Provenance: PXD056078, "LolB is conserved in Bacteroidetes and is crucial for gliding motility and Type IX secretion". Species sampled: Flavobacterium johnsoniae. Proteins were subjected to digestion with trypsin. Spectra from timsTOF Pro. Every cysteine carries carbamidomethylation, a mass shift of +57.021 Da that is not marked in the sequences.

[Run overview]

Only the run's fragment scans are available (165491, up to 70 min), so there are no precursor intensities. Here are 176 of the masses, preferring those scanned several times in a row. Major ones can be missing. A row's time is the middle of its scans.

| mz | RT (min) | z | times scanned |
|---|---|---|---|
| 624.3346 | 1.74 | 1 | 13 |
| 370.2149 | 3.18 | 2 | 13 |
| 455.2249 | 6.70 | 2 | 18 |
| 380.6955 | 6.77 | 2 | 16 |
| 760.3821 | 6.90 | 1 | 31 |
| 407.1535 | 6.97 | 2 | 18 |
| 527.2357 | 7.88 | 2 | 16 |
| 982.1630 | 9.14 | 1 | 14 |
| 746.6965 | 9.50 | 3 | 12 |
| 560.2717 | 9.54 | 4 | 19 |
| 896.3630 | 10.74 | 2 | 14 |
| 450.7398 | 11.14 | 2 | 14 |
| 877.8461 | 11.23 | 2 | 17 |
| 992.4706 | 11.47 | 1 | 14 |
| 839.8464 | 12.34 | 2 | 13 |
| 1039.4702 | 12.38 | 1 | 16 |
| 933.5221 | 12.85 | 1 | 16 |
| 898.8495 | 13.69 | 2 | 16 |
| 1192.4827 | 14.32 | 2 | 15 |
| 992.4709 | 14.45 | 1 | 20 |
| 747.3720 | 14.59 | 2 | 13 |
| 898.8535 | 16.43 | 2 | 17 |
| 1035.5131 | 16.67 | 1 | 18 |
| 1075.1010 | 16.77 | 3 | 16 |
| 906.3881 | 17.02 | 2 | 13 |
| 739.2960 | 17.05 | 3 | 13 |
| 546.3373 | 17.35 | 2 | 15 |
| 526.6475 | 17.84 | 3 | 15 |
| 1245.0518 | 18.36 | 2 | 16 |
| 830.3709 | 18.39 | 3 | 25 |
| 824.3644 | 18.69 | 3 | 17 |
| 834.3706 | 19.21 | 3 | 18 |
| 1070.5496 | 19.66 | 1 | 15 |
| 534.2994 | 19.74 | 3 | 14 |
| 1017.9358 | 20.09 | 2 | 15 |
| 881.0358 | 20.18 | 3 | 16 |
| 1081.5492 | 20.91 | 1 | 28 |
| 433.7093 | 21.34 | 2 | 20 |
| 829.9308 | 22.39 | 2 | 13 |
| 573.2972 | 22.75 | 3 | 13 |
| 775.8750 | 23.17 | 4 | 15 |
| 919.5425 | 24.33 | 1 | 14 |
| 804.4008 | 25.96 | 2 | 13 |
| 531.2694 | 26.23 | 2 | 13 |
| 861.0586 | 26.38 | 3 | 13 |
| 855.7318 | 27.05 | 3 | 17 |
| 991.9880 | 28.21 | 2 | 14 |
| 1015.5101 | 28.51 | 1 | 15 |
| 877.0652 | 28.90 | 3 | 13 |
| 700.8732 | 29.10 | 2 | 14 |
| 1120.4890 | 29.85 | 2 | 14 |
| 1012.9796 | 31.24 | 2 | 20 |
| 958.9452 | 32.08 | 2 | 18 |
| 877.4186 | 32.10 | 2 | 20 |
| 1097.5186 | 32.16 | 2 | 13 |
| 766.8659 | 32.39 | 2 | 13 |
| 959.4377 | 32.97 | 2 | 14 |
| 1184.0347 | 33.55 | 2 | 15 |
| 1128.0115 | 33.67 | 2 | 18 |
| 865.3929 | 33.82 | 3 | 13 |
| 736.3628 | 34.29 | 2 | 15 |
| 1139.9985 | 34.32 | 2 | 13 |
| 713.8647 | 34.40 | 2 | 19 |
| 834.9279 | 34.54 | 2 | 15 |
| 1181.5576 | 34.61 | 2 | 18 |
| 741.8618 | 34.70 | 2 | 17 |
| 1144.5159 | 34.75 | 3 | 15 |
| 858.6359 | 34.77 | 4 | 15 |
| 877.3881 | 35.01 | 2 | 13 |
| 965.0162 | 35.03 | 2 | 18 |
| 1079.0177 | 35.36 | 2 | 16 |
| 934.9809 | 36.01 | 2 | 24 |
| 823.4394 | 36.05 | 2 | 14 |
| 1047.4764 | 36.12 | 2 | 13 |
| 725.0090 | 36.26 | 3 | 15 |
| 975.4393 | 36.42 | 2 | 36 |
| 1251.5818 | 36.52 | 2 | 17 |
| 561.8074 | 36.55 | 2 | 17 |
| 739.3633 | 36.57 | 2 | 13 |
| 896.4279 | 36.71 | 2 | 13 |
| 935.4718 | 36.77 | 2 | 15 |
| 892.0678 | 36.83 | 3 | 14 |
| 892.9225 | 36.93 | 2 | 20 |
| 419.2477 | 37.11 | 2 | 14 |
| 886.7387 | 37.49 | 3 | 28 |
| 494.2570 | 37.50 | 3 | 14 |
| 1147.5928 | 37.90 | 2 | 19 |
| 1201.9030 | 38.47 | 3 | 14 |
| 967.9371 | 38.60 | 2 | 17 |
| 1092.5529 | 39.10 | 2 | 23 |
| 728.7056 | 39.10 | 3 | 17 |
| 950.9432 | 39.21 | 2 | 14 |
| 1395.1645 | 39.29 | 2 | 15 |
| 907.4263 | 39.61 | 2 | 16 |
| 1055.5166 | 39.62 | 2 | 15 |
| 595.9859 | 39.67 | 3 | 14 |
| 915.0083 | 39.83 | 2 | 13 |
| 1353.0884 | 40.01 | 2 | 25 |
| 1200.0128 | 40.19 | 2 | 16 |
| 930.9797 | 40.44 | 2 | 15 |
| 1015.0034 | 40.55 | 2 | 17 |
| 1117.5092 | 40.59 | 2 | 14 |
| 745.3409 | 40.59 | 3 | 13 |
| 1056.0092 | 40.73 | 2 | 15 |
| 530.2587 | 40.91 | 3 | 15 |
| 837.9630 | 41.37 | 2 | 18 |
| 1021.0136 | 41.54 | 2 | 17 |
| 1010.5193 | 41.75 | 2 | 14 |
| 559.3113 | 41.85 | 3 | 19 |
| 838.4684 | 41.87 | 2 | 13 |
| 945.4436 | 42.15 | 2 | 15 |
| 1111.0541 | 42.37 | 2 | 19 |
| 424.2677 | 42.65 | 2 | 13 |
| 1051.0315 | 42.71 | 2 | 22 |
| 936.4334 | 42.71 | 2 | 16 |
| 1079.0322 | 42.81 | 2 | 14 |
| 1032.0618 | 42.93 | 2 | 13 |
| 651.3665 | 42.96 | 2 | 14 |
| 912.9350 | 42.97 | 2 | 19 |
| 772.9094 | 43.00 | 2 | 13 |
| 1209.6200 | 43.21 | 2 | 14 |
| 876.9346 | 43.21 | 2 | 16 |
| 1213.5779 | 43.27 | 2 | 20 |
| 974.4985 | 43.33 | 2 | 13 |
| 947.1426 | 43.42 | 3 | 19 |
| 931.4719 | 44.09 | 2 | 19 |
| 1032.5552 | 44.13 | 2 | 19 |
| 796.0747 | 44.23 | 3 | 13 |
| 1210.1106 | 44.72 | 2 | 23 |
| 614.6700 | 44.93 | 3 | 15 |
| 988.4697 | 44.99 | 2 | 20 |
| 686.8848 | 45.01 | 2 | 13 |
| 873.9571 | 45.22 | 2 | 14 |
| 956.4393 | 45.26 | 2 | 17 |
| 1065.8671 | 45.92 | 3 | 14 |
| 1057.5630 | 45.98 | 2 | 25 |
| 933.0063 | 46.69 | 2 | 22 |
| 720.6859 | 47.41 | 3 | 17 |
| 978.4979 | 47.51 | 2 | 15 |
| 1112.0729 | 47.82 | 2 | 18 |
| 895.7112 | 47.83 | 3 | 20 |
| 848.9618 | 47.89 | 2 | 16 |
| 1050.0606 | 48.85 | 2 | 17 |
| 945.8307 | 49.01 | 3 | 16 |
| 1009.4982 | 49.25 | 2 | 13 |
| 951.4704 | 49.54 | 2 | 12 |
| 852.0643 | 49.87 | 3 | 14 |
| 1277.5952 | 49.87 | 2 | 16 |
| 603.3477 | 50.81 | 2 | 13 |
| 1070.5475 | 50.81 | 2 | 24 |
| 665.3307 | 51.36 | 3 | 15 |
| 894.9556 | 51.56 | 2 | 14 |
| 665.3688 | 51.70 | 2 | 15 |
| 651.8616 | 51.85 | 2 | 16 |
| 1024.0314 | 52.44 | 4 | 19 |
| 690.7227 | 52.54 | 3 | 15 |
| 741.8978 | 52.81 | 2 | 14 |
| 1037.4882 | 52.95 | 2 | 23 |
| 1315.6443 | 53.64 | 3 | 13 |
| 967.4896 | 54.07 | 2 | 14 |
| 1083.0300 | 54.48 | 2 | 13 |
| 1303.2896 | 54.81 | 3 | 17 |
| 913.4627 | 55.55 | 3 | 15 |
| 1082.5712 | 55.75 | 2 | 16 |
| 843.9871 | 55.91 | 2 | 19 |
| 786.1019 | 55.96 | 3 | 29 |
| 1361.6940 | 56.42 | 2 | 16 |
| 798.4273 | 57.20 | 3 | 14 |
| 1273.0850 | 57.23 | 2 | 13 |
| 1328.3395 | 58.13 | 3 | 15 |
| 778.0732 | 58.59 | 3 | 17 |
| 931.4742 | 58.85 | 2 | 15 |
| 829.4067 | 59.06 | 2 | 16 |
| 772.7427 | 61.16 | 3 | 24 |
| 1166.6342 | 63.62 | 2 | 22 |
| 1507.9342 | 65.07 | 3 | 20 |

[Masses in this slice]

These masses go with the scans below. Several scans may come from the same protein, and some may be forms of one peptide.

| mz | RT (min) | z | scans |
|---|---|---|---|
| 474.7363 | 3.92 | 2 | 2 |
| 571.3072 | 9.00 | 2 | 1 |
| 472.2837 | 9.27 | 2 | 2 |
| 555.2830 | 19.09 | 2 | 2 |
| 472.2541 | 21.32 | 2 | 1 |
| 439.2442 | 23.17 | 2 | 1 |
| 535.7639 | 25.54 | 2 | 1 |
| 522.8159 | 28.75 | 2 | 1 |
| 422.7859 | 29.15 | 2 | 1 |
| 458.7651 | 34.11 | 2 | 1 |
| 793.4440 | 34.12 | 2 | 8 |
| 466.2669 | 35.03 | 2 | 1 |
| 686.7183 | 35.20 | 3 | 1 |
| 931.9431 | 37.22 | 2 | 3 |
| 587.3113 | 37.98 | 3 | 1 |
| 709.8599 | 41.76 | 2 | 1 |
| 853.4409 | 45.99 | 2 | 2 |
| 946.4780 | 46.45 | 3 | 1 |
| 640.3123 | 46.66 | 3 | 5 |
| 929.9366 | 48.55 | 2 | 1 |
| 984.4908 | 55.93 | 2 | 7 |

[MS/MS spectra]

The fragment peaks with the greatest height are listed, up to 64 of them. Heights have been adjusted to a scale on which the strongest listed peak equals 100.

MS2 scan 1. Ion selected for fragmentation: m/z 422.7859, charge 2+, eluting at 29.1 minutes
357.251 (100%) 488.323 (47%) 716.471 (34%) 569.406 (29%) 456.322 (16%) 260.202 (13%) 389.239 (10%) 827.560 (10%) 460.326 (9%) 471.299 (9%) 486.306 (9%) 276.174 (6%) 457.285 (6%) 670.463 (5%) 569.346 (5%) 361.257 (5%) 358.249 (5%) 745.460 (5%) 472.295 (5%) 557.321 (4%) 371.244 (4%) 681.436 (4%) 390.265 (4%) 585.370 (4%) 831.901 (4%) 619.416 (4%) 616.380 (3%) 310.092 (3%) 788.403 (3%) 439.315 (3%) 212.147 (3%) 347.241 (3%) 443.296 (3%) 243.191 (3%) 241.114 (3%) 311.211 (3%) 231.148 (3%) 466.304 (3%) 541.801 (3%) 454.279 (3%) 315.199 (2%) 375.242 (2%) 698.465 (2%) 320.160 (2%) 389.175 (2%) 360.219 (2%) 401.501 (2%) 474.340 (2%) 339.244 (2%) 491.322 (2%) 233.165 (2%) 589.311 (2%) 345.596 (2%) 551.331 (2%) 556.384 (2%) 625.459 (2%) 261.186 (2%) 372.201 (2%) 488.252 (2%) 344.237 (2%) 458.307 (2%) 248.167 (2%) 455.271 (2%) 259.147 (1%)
Putative peptide: KFIVPLK (confidence 99%)
Source protein: Two component transcriptional regulator, LytTR family (SAMN05444388_102482, A0A1M5JDD1)
Ions assigned: 357.251 (y3), 488.323 (b4), 716.471 (y6), 569.406 (y5), 456.322 (y4), 260.202 (y2), 471.299 (b4-NH3), 276.174 (b2), 457.285 (int. FIVP), 361.257 (a3), 371.244 (b3-H2O), 681.436 (b6-NH3), 585.370 (b5), 698.465 (b6), 339.244 (y3-H2O), 259.147 (b2-NH3)

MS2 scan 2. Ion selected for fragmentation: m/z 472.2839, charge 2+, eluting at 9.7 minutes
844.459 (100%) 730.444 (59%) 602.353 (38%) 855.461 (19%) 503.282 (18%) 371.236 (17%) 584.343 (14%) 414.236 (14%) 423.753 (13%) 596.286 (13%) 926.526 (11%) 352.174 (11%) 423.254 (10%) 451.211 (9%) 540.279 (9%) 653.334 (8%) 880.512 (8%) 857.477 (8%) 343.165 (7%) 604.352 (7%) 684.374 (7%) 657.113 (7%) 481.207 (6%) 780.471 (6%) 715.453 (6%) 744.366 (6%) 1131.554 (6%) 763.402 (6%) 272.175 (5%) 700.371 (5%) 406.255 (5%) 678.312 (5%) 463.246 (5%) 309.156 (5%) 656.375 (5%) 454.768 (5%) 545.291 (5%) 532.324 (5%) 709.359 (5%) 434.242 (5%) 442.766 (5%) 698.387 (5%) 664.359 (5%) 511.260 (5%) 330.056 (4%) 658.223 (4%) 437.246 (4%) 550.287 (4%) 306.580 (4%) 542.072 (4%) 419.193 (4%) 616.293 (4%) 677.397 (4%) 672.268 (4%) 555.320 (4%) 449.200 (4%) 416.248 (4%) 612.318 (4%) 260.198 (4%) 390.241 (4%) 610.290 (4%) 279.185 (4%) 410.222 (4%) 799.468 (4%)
Putative peptide: VNKVNEIK (confidence 95%)
Source protein: P-type Zn(2+) transporter (Fjoh_3344, A5FEL0)
Ions assigned: 730.444 (y6), 602.353 (y5), 503.282 (y4), 371.236 (y3-H2O), 584.343 (y5-H2O), 414.236 (y7-NH3++), 684.374 (b6), 656.375 (a6), 555.320 (b5), 260.198 (y2)

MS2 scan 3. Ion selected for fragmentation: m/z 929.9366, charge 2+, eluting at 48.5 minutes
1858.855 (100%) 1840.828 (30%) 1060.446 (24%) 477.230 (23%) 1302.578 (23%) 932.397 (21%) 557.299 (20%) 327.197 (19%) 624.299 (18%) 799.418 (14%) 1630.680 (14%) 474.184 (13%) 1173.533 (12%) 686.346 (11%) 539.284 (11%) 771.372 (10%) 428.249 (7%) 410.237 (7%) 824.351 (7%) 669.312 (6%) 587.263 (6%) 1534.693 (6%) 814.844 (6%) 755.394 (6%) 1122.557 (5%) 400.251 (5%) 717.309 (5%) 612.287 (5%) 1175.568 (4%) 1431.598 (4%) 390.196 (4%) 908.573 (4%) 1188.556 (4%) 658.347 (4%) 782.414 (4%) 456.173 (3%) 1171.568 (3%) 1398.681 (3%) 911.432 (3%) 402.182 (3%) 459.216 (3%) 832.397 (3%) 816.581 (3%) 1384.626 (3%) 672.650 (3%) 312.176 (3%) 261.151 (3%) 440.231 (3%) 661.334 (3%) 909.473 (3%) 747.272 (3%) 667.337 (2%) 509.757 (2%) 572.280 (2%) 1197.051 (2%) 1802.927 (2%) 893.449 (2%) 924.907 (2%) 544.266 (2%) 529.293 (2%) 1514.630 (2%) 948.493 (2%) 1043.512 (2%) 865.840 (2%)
Putative peptide: VINTEEIECFFSENK (confidence 99%)
Source protein: Two component transcriptional regulator, LytTR family (SAMN05444388_102482, A0A1M5JDD1)
Ions assigned: 1858.855 (parent), 1060.446 (y8), 477.230 (y4), 1302.578 (y10), 557.299 (b5), 327.197 (b3), 624.299 (y5), 799.418 (b7), 474.184 (int. NTEE), 1173.533 (y9), 686.346 (b6), 539.284 (b5-H2O), 771.372 (y6), 428.249 (b4), 410.237 (b4-H2O), 669.312 (b6-NH3), 587.263 (y9++), 814.844 (y13-H2O++), 1431.598 (y11), 390.196 (y3), 911.432 (b8-NH3), 459.216 (y4-H2O), 261.151 (y2), 1514.630 (y12-H2O)

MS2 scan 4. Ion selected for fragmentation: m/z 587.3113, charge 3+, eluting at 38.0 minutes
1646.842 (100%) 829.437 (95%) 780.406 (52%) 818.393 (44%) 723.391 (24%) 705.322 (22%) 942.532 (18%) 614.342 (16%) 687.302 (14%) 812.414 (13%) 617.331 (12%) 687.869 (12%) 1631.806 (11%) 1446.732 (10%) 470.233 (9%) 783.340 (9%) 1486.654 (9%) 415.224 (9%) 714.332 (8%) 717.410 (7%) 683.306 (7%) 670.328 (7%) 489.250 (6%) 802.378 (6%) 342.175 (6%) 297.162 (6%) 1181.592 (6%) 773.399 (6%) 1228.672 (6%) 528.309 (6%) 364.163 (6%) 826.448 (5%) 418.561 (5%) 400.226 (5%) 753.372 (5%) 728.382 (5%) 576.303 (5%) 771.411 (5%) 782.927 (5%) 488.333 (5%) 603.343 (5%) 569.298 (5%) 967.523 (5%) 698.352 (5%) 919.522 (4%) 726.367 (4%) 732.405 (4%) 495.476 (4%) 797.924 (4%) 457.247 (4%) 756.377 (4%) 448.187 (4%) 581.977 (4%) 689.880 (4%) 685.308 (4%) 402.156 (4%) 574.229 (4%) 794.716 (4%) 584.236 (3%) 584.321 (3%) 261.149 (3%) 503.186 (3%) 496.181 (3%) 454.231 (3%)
Putative peptide: ISNAFGDLLPEDKVNK (confidence 99%)
Source protein: P-type Zn(2+) transporter (Fjoh_3344, A5FEL0)
Ions assigned: 1646.842 (y15), 829.437 (y7), 780.406 (y14++), 818.393 (b8), 723.391 (y13++), 705.322 (b7), 942.532 (y8), 614.342 (y11++), 687.302 (b7-H2O), 812.414 (y7-NH3), 687.869 (y12++), 415.224 (y7++), 528.309 (y9++), 771.411 (y14-H2O++), 603.343 (y5), 569.298 (int. PEDKV)

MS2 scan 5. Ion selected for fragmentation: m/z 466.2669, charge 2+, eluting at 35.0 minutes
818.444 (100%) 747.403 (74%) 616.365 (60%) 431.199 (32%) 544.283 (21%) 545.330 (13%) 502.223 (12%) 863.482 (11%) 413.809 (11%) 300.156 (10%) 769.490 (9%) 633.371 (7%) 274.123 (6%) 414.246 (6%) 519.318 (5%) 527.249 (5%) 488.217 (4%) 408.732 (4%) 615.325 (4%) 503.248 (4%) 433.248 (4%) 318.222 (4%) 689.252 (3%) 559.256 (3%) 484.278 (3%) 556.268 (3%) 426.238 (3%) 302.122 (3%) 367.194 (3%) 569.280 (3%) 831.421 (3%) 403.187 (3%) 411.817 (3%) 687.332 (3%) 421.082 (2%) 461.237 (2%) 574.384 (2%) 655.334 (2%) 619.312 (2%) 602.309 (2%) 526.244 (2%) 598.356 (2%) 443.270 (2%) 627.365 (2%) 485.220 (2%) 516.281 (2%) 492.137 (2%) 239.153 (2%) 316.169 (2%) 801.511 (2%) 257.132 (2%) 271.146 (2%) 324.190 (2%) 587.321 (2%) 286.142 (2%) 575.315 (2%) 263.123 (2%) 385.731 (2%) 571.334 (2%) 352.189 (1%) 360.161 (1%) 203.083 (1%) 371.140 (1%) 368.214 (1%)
Putative peptide: IAMAIDIGK (confidence 80%); anything else (confidence 20%)
Source protein: P-type Zn(2+) transporter (Fjoh_3344, A5FEL0), if the peptide is right
Ions assigned: 818.444 (y8), 747.403 (y7), 616.365 (y6), 431.199 (int. MAID), 545.330 (y5), 300.156 (int. AID), 274.123 (int. AMA), 615.325 (b6), 598.356 (y6-H2O), 316.169 (b3), 587.321 (a6), 286.142 (int. DIG), 203.083 (int. AM)

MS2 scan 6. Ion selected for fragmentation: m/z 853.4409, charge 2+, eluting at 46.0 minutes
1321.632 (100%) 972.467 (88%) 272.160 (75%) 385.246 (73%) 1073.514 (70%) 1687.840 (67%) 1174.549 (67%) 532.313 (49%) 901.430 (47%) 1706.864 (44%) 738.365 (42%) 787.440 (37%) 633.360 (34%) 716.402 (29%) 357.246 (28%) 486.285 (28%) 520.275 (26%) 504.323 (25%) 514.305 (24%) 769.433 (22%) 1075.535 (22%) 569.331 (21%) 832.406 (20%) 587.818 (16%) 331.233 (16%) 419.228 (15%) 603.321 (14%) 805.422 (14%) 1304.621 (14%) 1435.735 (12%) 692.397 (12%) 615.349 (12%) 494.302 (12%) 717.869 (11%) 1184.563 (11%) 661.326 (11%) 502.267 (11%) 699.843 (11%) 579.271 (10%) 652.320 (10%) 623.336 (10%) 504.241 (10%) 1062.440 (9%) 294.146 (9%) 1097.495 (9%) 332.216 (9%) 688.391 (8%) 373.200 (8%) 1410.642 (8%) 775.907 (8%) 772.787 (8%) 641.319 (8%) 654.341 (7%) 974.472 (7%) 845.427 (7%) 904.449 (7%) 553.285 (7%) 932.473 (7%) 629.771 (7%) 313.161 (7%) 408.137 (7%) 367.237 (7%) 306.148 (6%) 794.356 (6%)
Putative peptide: SAIIFTTAYDEYALK (confidence 99%)
Source protein: Two component transcriptional regulator, LytTR family (SAMN05444388_102482, A0A1M5JDD1)
Ions assigned: 1321.632 (y11), 972.467 (y8), 272.160 (b3), 385.246 (b4), 1073.514 (y9), 1174.549 (y10), 532.313 (b5), 901.430 (y7), 738.365 (y6), 787.440 (b8-H2O), 633.360 (b6), 716.402 (b7-H2O), 514.305 (b5-H2O), 331.233 (y3), 1304.621 (y11-NH3), 615.349 (b6-H2O), 494.302 (y4), 717.869 (y12++), 661.326 (y11++), 579.271 (y10-NH3++), 652.320 (y11-H2O++), 623.336 (y5), 408.137 (int. YDE), 367.237 (b4-H2O)

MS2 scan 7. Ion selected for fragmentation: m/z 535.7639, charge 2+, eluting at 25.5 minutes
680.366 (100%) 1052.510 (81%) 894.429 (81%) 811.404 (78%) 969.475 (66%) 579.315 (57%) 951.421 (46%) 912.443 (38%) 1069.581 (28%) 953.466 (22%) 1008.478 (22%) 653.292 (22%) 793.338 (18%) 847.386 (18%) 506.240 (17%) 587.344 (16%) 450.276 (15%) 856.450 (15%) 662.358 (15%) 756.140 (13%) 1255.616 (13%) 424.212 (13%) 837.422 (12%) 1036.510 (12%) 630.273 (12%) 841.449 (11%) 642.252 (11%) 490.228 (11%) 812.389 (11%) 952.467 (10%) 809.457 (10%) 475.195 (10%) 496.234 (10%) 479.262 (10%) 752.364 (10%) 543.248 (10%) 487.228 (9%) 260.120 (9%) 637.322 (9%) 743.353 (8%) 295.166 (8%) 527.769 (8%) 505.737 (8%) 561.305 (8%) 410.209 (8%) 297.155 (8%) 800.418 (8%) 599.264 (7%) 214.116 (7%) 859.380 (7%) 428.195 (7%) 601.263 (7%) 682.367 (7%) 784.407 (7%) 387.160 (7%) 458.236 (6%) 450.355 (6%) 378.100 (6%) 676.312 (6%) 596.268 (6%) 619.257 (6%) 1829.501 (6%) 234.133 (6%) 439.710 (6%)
Putative peptide: TGTMTEGVFK (confidence 99%)
Source protein: P-type Zn(2+) transporter (Fjoh_3344, A5FEL0)
Ions assigned: 680.366 (y6), 894.429 (y8-H2O), 811.404 (y7), 969.475 (y9), 579.315 (y5), 912.443 (y8), 450.276 (y4), 662.358 (y6-H2O), 260.120 (b3), 561.305 (y5-H2O)
Probably co-isolated: KDADAEIIVGGNYDK, 3+, precursor 536.60. Ions: 596.268 (y5), 630.273 (b6), 653.292 (y6), 752.364 (y7)

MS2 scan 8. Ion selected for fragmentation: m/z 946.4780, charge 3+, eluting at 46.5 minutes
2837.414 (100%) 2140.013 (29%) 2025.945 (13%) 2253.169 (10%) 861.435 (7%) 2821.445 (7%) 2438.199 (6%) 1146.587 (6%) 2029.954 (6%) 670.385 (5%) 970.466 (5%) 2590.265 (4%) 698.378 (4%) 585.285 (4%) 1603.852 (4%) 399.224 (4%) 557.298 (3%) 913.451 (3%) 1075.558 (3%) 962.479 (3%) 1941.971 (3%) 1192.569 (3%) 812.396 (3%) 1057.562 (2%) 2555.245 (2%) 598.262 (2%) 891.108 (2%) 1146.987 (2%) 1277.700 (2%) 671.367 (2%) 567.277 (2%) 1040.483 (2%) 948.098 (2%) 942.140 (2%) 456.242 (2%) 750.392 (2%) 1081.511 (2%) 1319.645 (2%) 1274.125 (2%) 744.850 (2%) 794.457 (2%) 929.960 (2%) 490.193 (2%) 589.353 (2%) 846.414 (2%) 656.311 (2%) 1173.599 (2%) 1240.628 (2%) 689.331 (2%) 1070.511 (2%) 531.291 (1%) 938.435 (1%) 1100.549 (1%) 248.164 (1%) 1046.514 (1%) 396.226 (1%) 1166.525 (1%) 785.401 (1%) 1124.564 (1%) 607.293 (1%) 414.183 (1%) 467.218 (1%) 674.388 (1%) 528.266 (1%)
Putative peptide: LGLDGELLSDSASFNTAALTGESKPDTK (confidence 90%)
Source protein: P-type Zn(2+) transporter (Fjoh_3344, A5FEL0)
Ions assigned: 2837.414 (parent), 2140.013 (y21), 2253.169 (y22), 861.435 (y8), 1146.587 (y11), 970.466 (y19++), 2590.265 (b26), 698.378 (b7), 585.285 (b6), 399.224 (b4), 1075.558 (y10), 962.479 (y9), 1057.562 (y10-H2O), 567.277 (b6-H2O), 456.242 (b5), 1240.628 (b13-H2O), 1070.511 (y21++), 1100.549 (b11), 248.164 (y2)

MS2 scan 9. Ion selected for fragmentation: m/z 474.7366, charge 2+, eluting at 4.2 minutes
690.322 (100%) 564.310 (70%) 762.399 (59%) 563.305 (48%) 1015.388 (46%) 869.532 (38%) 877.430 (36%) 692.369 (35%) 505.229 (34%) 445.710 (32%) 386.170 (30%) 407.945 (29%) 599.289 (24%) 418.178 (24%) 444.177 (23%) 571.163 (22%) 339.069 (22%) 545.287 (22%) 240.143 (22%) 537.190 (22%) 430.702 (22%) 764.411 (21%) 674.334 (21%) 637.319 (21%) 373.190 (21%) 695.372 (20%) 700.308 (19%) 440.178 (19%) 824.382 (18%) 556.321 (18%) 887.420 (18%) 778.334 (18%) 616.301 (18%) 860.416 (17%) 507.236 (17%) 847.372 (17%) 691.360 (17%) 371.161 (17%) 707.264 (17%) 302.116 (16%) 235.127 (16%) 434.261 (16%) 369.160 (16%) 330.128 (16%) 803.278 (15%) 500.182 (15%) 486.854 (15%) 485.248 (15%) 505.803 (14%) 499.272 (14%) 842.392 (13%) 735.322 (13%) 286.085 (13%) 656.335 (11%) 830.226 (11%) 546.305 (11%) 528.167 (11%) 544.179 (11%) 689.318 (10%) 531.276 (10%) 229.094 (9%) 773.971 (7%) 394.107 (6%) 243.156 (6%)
Putative peptide: ADAQETVSK (confidence 99%)
Source protein: P-type Zn(2+) transporter (Fjoh_3344, A5FEL0)
Ions assigned: 762.399 (y7), 563.305 (y5), 877.430 (y8), 386.170 (b4), 545.287 (y5-H2O), 430.702 (y8-NH3++), 674.334 (y6-NH3), 373.190 (y7-NH3++), 691.360 (y6), 434.261 (y4)

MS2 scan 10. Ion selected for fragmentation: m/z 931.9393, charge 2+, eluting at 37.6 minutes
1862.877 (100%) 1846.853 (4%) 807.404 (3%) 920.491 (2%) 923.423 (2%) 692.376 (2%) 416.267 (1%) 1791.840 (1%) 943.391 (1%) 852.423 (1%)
Putative peptide: APAENSNMQLDFEQIR (confidence 90%)
Source protein: Two component transcriptional regulator, LytTR family (SAMN05444388_102482, A0A1M5JDD1)
Ions assigned: 1862.877 (parent), 807.404 (y6), 920.491 (y7), 923.423 (parent-NH3++), 692.376 (y5), 416.267 (y3), 1791.840 (y15), 943.391 (b9)

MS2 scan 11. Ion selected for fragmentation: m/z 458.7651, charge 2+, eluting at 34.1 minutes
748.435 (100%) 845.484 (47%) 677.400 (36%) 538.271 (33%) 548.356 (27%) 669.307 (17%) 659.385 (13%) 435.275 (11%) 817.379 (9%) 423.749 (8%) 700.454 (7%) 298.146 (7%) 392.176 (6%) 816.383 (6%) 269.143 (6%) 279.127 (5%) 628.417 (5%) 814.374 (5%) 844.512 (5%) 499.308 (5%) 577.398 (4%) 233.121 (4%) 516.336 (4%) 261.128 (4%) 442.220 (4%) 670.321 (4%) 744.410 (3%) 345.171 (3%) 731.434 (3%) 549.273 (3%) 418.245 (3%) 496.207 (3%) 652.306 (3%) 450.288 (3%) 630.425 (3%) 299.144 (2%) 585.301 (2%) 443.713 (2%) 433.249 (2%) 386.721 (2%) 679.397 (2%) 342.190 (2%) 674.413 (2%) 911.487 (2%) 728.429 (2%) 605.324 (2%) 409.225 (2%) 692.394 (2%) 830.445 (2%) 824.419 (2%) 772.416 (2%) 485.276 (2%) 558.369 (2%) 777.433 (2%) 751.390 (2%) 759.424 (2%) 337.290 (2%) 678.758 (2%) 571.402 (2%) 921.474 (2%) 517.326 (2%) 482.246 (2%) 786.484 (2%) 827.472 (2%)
Putative peptide: APAELFIR (confidence 99%)
Source protein: P-type Zn(2+) transporter (Fjoh_3344, A5FEL0)
Ions assigned: 748.435 (y6), 845.484 (y7), 677.400 (y5), 548.356 (y4), 659.385 (y5-H2O), 435.275 (y3), 418.245 (y3-NH3), 827.472 (y7-H2O)

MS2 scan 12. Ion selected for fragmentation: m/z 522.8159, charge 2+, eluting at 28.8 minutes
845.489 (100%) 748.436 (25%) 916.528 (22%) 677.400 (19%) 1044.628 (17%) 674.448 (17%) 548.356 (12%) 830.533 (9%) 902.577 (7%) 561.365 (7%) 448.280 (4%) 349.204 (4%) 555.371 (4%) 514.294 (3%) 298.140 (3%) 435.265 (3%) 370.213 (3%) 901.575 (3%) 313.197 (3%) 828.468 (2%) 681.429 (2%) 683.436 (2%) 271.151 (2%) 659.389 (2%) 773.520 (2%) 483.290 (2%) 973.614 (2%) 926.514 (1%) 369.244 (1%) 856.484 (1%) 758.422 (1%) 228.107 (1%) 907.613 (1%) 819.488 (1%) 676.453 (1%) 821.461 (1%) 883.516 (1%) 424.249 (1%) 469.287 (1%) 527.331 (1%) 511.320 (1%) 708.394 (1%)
Relative to scan 11, this peptide measures about 128.10 Da heavier. Shared peaks include scan 11's y4, y5, y6 and y7.
Putative peptide: KAPAELFIR (confidence 99%)
Source protein: P-type Zn(2+) transporter (Fjoh_3344, A5FEL0)
Ions assigned: 845.489 (y7), 748.436 (y6), 916.528 (y8), 677.400 (y5), 1044.628 (parent), 548.356 (y4), 298.140 (int. PAE), 370.213 (b7-H2O++), 828.468 (y7-NH3), 659.389 (y5-H2O)
Probably co-isolated: AAAGVIIVTTK, 2+, precursor 522.33. Ions: 448.280 (y4), 483.290 (b6), 561.365 (y5), 674.448 (y6), 830.533 (y8), 901.575 (y9)

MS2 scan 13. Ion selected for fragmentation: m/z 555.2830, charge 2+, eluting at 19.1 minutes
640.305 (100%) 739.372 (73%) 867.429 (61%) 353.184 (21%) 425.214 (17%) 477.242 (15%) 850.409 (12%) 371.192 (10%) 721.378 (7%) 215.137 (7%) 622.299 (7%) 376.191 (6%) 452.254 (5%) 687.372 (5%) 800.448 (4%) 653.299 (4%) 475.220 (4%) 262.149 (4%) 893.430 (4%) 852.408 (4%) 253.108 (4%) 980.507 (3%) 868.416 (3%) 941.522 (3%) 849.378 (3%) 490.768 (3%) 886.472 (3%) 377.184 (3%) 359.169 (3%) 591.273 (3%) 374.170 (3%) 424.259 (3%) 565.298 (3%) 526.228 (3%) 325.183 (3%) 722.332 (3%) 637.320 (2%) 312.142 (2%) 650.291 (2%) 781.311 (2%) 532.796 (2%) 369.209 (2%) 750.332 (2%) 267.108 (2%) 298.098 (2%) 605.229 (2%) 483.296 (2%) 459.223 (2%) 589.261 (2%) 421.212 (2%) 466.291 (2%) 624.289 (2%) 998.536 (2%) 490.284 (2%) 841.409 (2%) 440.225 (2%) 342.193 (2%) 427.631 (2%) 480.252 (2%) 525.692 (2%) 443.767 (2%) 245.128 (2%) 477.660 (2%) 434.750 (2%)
Putative peptide: EIQVYTNSR (confidence 99%)
Source protein: Two component transcriptional regulator, LytTR family (SAMN05444388_102482, A0A1M5JDD1)
Ions assigned: 640.305 (y5), 739.372 (y6), 867.429 (y7), 353.184 (b3-H2O), 425.214 (y7-H2O++), 477.242 (y4), 850.409 (y7-NH3), 371.192 (b3), 215.137 (a2), 622.299 (y5-H2O), 376.191 (y3), 452.254 (b4-H2O), 262.149 (y2), 980.507 (y8), 490.768 (y8++), 359.169 (y3-NH3), 312.142 (y5-NH3++), 459.223 (y4-H2O), 245.128 (y2-NH3)

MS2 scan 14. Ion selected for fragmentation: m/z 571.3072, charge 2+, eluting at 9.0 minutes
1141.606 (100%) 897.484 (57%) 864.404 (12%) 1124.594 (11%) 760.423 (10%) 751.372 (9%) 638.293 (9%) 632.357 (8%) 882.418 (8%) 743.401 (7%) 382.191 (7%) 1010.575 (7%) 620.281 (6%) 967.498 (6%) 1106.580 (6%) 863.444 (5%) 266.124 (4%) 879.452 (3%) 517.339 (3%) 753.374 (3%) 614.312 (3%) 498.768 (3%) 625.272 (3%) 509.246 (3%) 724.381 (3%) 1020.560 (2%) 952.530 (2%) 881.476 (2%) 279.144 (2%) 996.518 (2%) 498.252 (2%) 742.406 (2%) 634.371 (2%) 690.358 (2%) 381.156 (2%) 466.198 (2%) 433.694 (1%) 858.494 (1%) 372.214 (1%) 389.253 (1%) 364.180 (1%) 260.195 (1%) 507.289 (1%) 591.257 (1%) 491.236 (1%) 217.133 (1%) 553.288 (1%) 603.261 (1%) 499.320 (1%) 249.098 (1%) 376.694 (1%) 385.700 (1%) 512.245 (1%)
Putative peptide: MIHQDKEIK (confidence 99%)
Source protein: P-type Zn(2+) transporter (Fjoh_3344, A5FEL0)
Ions assigned: 1141.606 (parent), 897.484 (y7), 864.404 (b7-H2O), 760.423 (y6), 632.357 (y5), 882.418 (b7), 743.401 (y6-NH3), 382.191 (b3), 1010.575 (y8), 266.124 (int. HQ), 879.452 (y7-H2O), 517.339 (y4), 753.374 (b6), 625.272 (b5), 509.246 (int. HQDK), 498.252 (b8++), 742.406 (y6-H2O), 381.156 (int. HQD), 372.214 (y3-NH3), 364.180 (b3-H2O), 260.195 (y2), 217.133 (a2), 499.320 (y4-H2O)

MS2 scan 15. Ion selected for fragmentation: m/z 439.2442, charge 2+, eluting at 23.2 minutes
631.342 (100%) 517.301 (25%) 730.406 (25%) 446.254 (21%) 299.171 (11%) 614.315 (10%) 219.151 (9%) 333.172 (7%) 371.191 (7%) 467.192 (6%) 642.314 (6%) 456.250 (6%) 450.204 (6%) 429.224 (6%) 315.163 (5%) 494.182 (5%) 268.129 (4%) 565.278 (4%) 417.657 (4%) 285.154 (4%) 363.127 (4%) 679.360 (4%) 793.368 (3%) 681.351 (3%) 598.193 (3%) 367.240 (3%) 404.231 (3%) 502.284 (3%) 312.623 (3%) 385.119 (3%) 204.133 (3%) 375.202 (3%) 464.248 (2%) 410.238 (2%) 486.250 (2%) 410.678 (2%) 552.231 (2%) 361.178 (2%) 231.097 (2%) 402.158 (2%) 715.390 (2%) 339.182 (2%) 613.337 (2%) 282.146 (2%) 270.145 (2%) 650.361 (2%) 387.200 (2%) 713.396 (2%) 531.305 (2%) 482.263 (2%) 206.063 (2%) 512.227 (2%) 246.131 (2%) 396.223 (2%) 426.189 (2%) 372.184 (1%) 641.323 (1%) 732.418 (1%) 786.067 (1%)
Putative peptide: FVNALEGK (confidence 99%)
Source protein: P-type Zn(2+) transporter (Fjoh_3344, A5FEL0)
Ions assigned: 631.342 (y6), 517.301 (y5), 730.406 (y7), 446.254 (y4), 299.171 (int. NAL), 614.315 (y6-NH3), 219.151 (a2), 333.172 (y3), 371.191 (int. ALEG), 429.224 (y4-NH3), 315.163 (y3-H2O), 285.154 (int. VNA), 204.133 (y2), 361.178 (b3), 613.337 (y6-H2O), 713.396 (y7-NH3)

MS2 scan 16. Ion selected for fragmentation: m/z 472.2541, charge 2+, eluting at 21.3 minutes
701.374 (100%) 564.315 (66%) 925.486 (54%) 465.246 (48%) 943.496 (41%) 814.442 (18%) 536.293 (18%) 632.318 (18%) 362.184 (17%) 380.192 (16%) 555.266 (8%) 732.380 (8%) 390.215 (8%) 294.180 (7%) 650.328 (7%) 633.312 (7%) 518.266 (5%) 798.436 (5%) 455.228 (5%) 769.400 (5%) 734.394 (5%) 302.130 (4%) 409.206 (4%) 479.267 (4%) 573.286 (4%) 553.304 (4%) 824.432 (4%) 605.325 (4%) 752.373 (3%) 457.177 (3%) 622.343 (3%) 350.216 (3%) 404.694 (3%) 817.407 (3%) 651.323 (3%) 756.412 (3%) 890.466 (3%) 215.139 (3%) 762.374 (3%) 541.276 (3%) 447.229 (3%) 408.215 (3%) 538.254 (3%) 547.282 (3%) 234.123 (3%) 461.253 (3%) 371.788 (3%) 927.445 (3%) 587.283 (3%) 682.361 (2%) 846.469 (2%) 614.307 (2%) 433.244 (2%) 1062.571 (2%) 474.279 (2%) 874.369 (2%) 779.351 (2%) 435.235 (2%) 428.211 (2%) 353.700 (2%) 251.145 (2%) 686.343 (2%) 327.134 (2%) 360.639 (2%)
Putative peptide: ELHVGNFK (confidence 99%)
Source protein: P-type Zn(2+) transporter (Fjoh_3344, A5FEL0)
Ions assigned: 701.374 (y6), 564.315 (y5), 465.246 (y4), 943.496 (parent), 814.442 (y7), 536.293 (b5), 632.318 (b6-H2O), 362.184 (b3-H2O), 380.192 (b3), 390.215 (y3-H2O), 294.180 (y2), 650.328 (b6), 518.266 (b5-H2O), 479.267 (b4), 215.139 (a2), 547.282 (y5-NH3), 461.253 (b4-H2O)

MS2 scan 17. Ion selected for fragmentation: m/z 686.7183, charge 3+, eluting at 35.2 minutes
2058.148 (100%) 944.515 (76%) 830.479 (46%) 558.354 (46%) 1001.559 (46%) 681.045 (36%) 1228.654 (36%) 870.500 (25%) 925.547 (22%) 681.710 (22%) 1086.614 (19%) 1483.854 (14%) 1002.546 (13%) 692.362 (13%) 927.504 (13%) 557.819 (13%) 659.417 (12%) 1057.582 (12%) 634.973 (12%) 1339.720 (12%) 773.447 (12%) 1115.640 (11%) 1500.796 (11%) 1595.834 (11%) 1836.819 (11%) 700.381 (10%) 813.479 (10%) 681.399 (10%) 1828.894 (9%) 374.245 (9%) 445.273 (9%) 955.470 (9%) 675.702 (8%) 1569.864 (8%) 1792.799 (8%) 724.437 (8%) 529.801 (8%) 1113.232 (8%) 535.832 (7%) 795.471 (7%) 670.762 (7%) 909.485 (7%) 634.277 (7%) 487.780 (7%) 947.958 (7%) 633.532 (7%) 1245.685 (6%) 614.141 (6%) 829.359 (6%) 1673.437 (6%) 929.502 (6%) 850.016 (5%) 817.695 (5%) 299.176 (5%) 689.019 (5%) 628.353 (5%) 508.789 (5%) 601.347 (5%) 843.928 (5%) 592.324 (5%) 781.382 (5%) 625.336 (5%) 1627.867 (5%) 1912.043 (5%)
Putative peptide: KKGDTVLAGMINGNTIAQVK (confidence 99%)
Source protein: P-type Zn(2+) transporter (Fjoh_3344, A5FEL0)
Ions assigned: 2058.148 (parent), 944.515 (y9), 830.479 (y8), 558.354 (y5), 1001.559 (b10), 681.045 (parent-NH3+++), 1228.654 (b12), 870.500 (b9), 927.504 (y9-NH3), 557.819 (b11++), 659.417 (y6), 1057.582 (y10), 773.447 (y7), 1500.796 (b15), 1595.834 (b16-H2O), 700.381 (b14++), 813.479 (b8), 374.245 (y3), 445.273 (y4), 724.437 (b7-H2O), 795.471 (b8-H2O), 1245.685 (y12), 1912.043 (b19)

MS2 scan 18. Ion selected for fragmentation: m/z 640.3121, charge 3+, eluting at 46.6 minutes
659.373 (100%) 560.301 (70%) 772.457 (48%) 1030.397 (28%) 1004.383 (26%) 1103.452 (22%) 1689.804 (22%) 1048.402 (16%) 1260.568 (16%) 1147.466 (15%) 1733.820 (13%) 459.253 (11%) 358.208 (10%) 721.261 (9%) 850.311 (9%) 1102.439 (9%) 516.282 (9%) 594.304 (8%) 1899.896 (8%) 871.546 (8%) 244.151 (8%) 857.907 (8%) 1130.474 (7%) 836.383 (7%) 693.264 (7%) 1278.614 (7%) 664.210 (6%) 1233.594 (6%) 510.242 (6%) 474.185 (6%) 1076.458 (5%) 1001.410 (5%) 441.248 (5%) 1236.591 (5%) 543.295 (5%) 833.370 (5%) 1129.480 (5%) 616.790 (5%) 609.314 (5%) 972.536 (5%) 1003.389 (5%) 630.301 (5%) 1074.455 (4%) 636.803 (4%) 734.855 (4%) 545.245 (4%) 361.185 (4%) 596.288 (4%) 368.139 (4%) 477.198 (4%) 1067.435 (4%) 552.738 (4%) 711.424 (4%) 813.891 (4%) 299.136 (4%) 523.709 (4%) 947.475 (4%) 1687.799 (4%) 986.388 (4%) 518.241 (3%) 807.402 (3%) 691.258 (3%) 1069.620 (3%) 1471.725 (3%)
Putative peptide: no confident match

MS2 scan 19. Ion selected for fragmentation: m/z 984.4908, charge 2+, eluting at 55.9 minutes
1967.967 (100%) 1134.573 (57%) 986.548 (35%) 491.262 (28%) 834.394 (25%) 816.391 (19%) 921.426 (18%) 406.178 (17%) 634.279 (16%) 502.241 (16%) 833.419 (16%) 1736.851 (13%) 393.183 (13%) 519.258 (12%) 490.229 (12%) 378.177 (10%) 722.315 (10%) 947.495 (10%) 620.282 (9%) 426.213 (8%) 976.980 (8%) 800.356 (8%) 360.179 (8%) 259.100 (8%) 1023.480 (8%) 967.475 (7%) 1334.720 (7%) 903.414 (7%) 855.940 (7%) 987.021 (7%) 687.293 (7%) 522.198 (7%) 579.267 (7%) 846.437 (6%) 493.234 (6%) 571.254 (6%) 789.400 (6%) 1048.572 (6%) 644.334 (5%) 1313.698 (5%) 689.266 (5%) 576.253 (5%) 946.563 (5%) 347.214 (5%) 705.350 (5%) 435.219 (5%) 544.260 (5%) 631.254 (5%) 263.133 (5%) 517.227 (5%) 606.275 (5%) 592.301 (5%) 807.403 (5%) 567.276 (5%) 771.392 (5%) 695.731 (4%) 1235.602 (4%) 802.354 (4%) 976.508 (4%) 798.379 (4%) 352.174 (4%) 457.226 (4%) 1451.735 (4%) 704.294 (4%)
Putative peptide: GSNFLDSISTIQNVVMDK (confidence 99%)
Source protein: P-type Zn(2+) transporter (Fjoh_3344, A5FEL0)
Ions assigned: 1967.967 (parent), 1134.573 (y10), 491.262 (a5), 834.394 (b8), 816.391 (b8-H2O), 921.426 (b9), 406.178 (b4), 634.279 (b6), 833.419 (y7), 393.183 (y3), 519.258 (b5), 490.229 (int. NFLD), 378.177 (a4), 259.100 (b3), 1334.720 (y12), 903.414 (b9-H2O), 846.437 (y15-H2O++), 705.350 (y6), 704.294 (b7-NH3)

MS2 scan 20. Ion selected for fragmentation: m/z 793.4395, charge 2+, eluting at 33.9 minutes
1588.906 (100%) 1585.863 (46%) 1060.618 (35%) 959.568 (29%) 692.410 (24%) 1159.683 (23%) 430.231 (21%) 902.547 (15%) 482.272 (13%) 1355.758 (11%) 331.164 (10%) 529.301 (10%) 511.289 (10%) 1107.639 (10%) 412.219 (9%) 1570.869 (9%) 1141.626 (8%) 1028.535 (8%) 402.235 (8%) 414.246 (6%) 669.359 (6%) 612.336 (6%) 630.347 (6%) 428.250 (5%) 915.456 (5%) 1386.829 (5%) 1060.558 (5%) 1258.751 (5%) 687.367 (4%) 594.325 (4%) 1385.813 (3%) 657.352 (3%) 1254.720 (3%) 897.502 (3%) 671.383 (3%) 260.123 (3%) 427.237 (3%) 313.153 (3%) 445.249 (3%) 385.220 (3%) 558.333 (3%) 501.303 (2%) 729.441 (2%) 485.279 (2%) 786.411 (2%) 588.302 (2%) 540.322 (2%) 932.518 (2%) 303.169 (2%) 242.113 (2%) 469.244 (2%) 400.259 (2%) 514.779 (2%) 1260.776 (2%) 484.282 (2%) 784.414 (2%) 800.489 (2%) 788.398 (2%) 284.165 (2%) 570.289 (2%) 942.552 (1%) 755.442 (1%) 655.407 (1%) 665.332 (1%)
Putative peptide: MVTLIIEDEKPAAR (confidence 90%)
Source protein: Two component transcriptional regulator, LytTR family (SAMN05444388_102482, A0A1M5JDD1)
Ions assigned: 1585.863 (parent), 1355.758 (y12), 1141.626 (y10), 1028.535 (y9), 414.246 (y4), 915.456 (y8), 1254.720 (y11), 671.383 (y6), 427.237 (b4-H2O), 445.249 (b4), 558.333 (b5), 786.411 (y7), 540.322 (b5-H2O), 514.779 (y9++)

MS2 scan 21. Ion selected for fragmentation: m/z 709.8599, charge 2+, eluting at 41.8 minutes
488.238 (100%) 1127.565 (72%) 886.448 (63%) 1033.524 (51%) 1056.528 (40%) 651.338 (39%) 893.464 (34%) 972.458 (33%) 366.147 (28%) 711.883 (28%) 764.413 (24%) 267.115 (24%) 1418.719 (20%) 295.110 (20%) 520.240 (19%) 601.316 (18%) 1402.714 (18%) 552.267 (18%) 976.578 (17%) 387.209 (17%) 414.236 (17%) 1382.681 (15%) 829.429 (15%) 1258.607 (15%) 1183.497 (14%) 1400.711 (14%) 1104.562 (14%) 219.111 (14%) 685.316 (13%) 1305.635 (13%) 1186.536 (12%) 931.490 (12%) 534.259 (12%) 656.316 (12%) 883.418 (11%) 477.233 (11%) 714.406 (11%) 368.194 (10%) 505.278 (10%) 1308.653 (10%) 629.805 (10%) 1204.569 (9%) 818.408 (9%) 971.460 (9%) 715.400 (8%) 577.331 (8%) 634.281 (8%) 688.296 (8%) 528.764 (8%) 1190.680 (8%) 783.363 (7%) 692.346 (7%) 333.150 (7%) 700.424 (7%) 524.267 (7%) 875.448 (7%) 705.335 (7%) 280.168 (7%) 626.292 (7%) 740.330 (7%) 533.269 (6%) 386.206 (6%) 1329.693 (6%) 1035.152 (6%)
Compared with scan 4, the neutral mass is about 341.21 Da lighter. The peaks in common include that scan's b8. Moved by the same mass: that scan's y7 to 488.238 (y4 here), y8 to 601.316 (y5 here), y15 to 1305.635 (y12 here).
Putative peptide: ISNAFGDLLPEDK (confidence 99%)
Source protein: P-type Zn(2+) transporter (Fjoh_3344, A5FEL0)
Ions assigned: 488.238 (y4), 886.448 (y8), 1033.524 (y9), 1418.719 (parent), 601.316 (y5), 829.429 (y7), 1104.562 (y10), 1305.635 (y12), 931.490 (b9), 714.406 (y6), 368.194 (b4-H2O), 505.278 (a5), 818.408 (b8), 688.296 (b7-NH3), 533.269 (b5), 386.206 (b4)

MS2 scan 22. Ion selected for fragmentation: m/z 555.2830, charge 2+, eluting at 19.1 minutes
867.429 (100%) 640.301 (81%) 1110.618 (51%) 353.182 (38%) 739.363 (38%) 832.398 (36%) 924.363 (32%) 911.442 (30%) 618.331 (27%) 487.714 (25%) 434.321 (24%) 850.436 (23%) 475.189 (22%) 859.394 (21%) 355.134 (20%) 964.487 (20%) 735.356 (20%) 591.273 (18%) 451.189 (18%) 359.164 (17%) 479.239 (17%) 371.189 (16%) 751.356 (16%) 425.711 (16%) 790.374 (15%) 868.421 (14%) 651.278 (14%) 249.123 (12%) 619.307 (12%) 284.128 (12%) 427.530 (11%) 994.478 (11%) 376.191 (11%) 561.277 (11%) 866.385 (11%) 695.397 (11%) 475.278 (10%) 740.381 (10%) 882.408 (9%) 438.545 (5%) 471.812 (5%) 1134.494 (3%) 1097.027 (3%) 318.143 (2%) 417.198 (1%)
Same precursor as scan 13 and at about the same time. Shared peaks include scan 13's b3, y3, y5, y6 and y7.
Putative peptide: EIQVYTNSR (confidence 98%)
Source protein: Two component transcriptional regulator, LytTR family (SAMN05444388_102482, A0A1M5JDD1)
Ions assigned: 867.429 (y7), 640.301 (y5), 353.182 (b3-H2O), 739.363 (y6), 359.164 (y3-NH3), 371.189 (b3), 376.191 (y3)

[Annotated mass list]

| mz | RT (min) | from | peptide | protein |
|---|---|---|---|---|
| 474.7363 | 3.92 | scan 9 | ADAQETVSK | P-type Zn(2+) transporter (A5FEL0) |
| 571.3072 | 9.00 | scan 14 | MIHQDKEIK | P-type Zn(2+) transporter (A5FEL0) |
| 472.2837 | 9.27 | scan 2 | VNKVNEIK | P-type Zn(2+) transporter (A5FEL0) |
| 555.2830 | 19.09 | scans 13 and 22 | EIQVYTNSR | Two component transcriptional regulator, LytTR family (A0A1M5JDD1) |
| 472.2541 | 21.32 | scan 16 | ELHVGNFK | P-type Zn(2+) transporter (A5FEL0) |
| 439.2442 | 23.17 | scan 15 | FVNALEGK | P-type Zn(2+) transporter (A5FEL0) |
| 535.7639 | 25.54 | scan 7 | TGTMTEGVFK | P-type Zn(2+) transporter (A5FEL0) |
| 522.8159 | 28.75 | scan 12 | KAPAELFIR | P-type Zn(2+) transporter (A5FEL0) |
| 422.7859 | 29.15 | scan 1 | KFIVPLK | Two component transcriptional regulator, LytTR family (A0A1M5JDD1) |
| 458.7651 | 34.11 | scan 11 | APAELFIR | P-type Zn(2+) transporter (A5FEL0) |
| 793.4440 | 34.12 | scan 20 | MVTLIIEDEKPAAR | Two component transcriptional regulator, LytTR family (A0A1M5JDD1) |
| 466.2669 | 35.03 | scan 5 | IAMAIDIGK (uncertain) | P-type Zn(2+) transporter (A5FEL0), if the peptide is right |
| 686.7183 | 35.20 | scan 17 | KKGDTVLAGMINGNTIAQVK | P-type Zn(2+) transporter (A5FEL0) |
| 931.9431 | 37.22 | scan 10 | APAENSNMQLDFEQIR | Two component transcriptional regulator, LytTR family (A0A1M5JDD1) |
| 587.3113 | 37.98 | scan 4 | ISNAFGDLLPEDKVNK | P-type Zn(2+) transporter (A5FEL0) |
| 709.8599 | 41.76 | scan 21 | ISNAFGDLLPEDK | P-type Zn(2+) transporter (A5FEL0) |
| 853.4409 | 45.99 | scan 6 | SAIIFTTAYDEYALK | Two component transcriptional regulator, LytTR family (A0A1M5JDD1) |
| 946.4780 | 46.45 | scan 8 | LGLDGELLSDSASFNTAALTGESKPDTK | P-type Zn(2+) transporter (A5FEL0) |
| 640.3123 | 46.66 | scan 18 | unknown | - |
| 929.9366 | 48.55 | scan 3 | VINTEEIECFFSENK | Two component transcriptional regulator, LytTR family (A0A1M5JDD1) |
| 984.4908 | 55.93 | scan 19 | GSNFLDSISTIQNVVMDK | P-type Zn(2+) transporter (A5FEL0) |

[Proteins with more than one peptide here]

- Scans 1, 3, 6, 10, 13, 20 and 22: 6 peptides of Two component transcriptional regulator, LytTR family (SAMN05444388_102482, A0A1M5JDD1). These scans cover residues 1-14, 72-86, 119-134, 159-173, 209-215 and 219-227 of its 255 residues.
- Scans 2, 4, 7, 8, 9, 11, 12, 14, 15, 16, 17, 19 and 21: 13 peptides of P-type Zn(2+) transporter (Fjoh_3344, A5FEL0). These scans cover residues 1-9, 197-244, 268-276, 349-376, 394-401, 442-449, 490-498 and 526-546 of its 663 residues. Scan 5 may belong here too.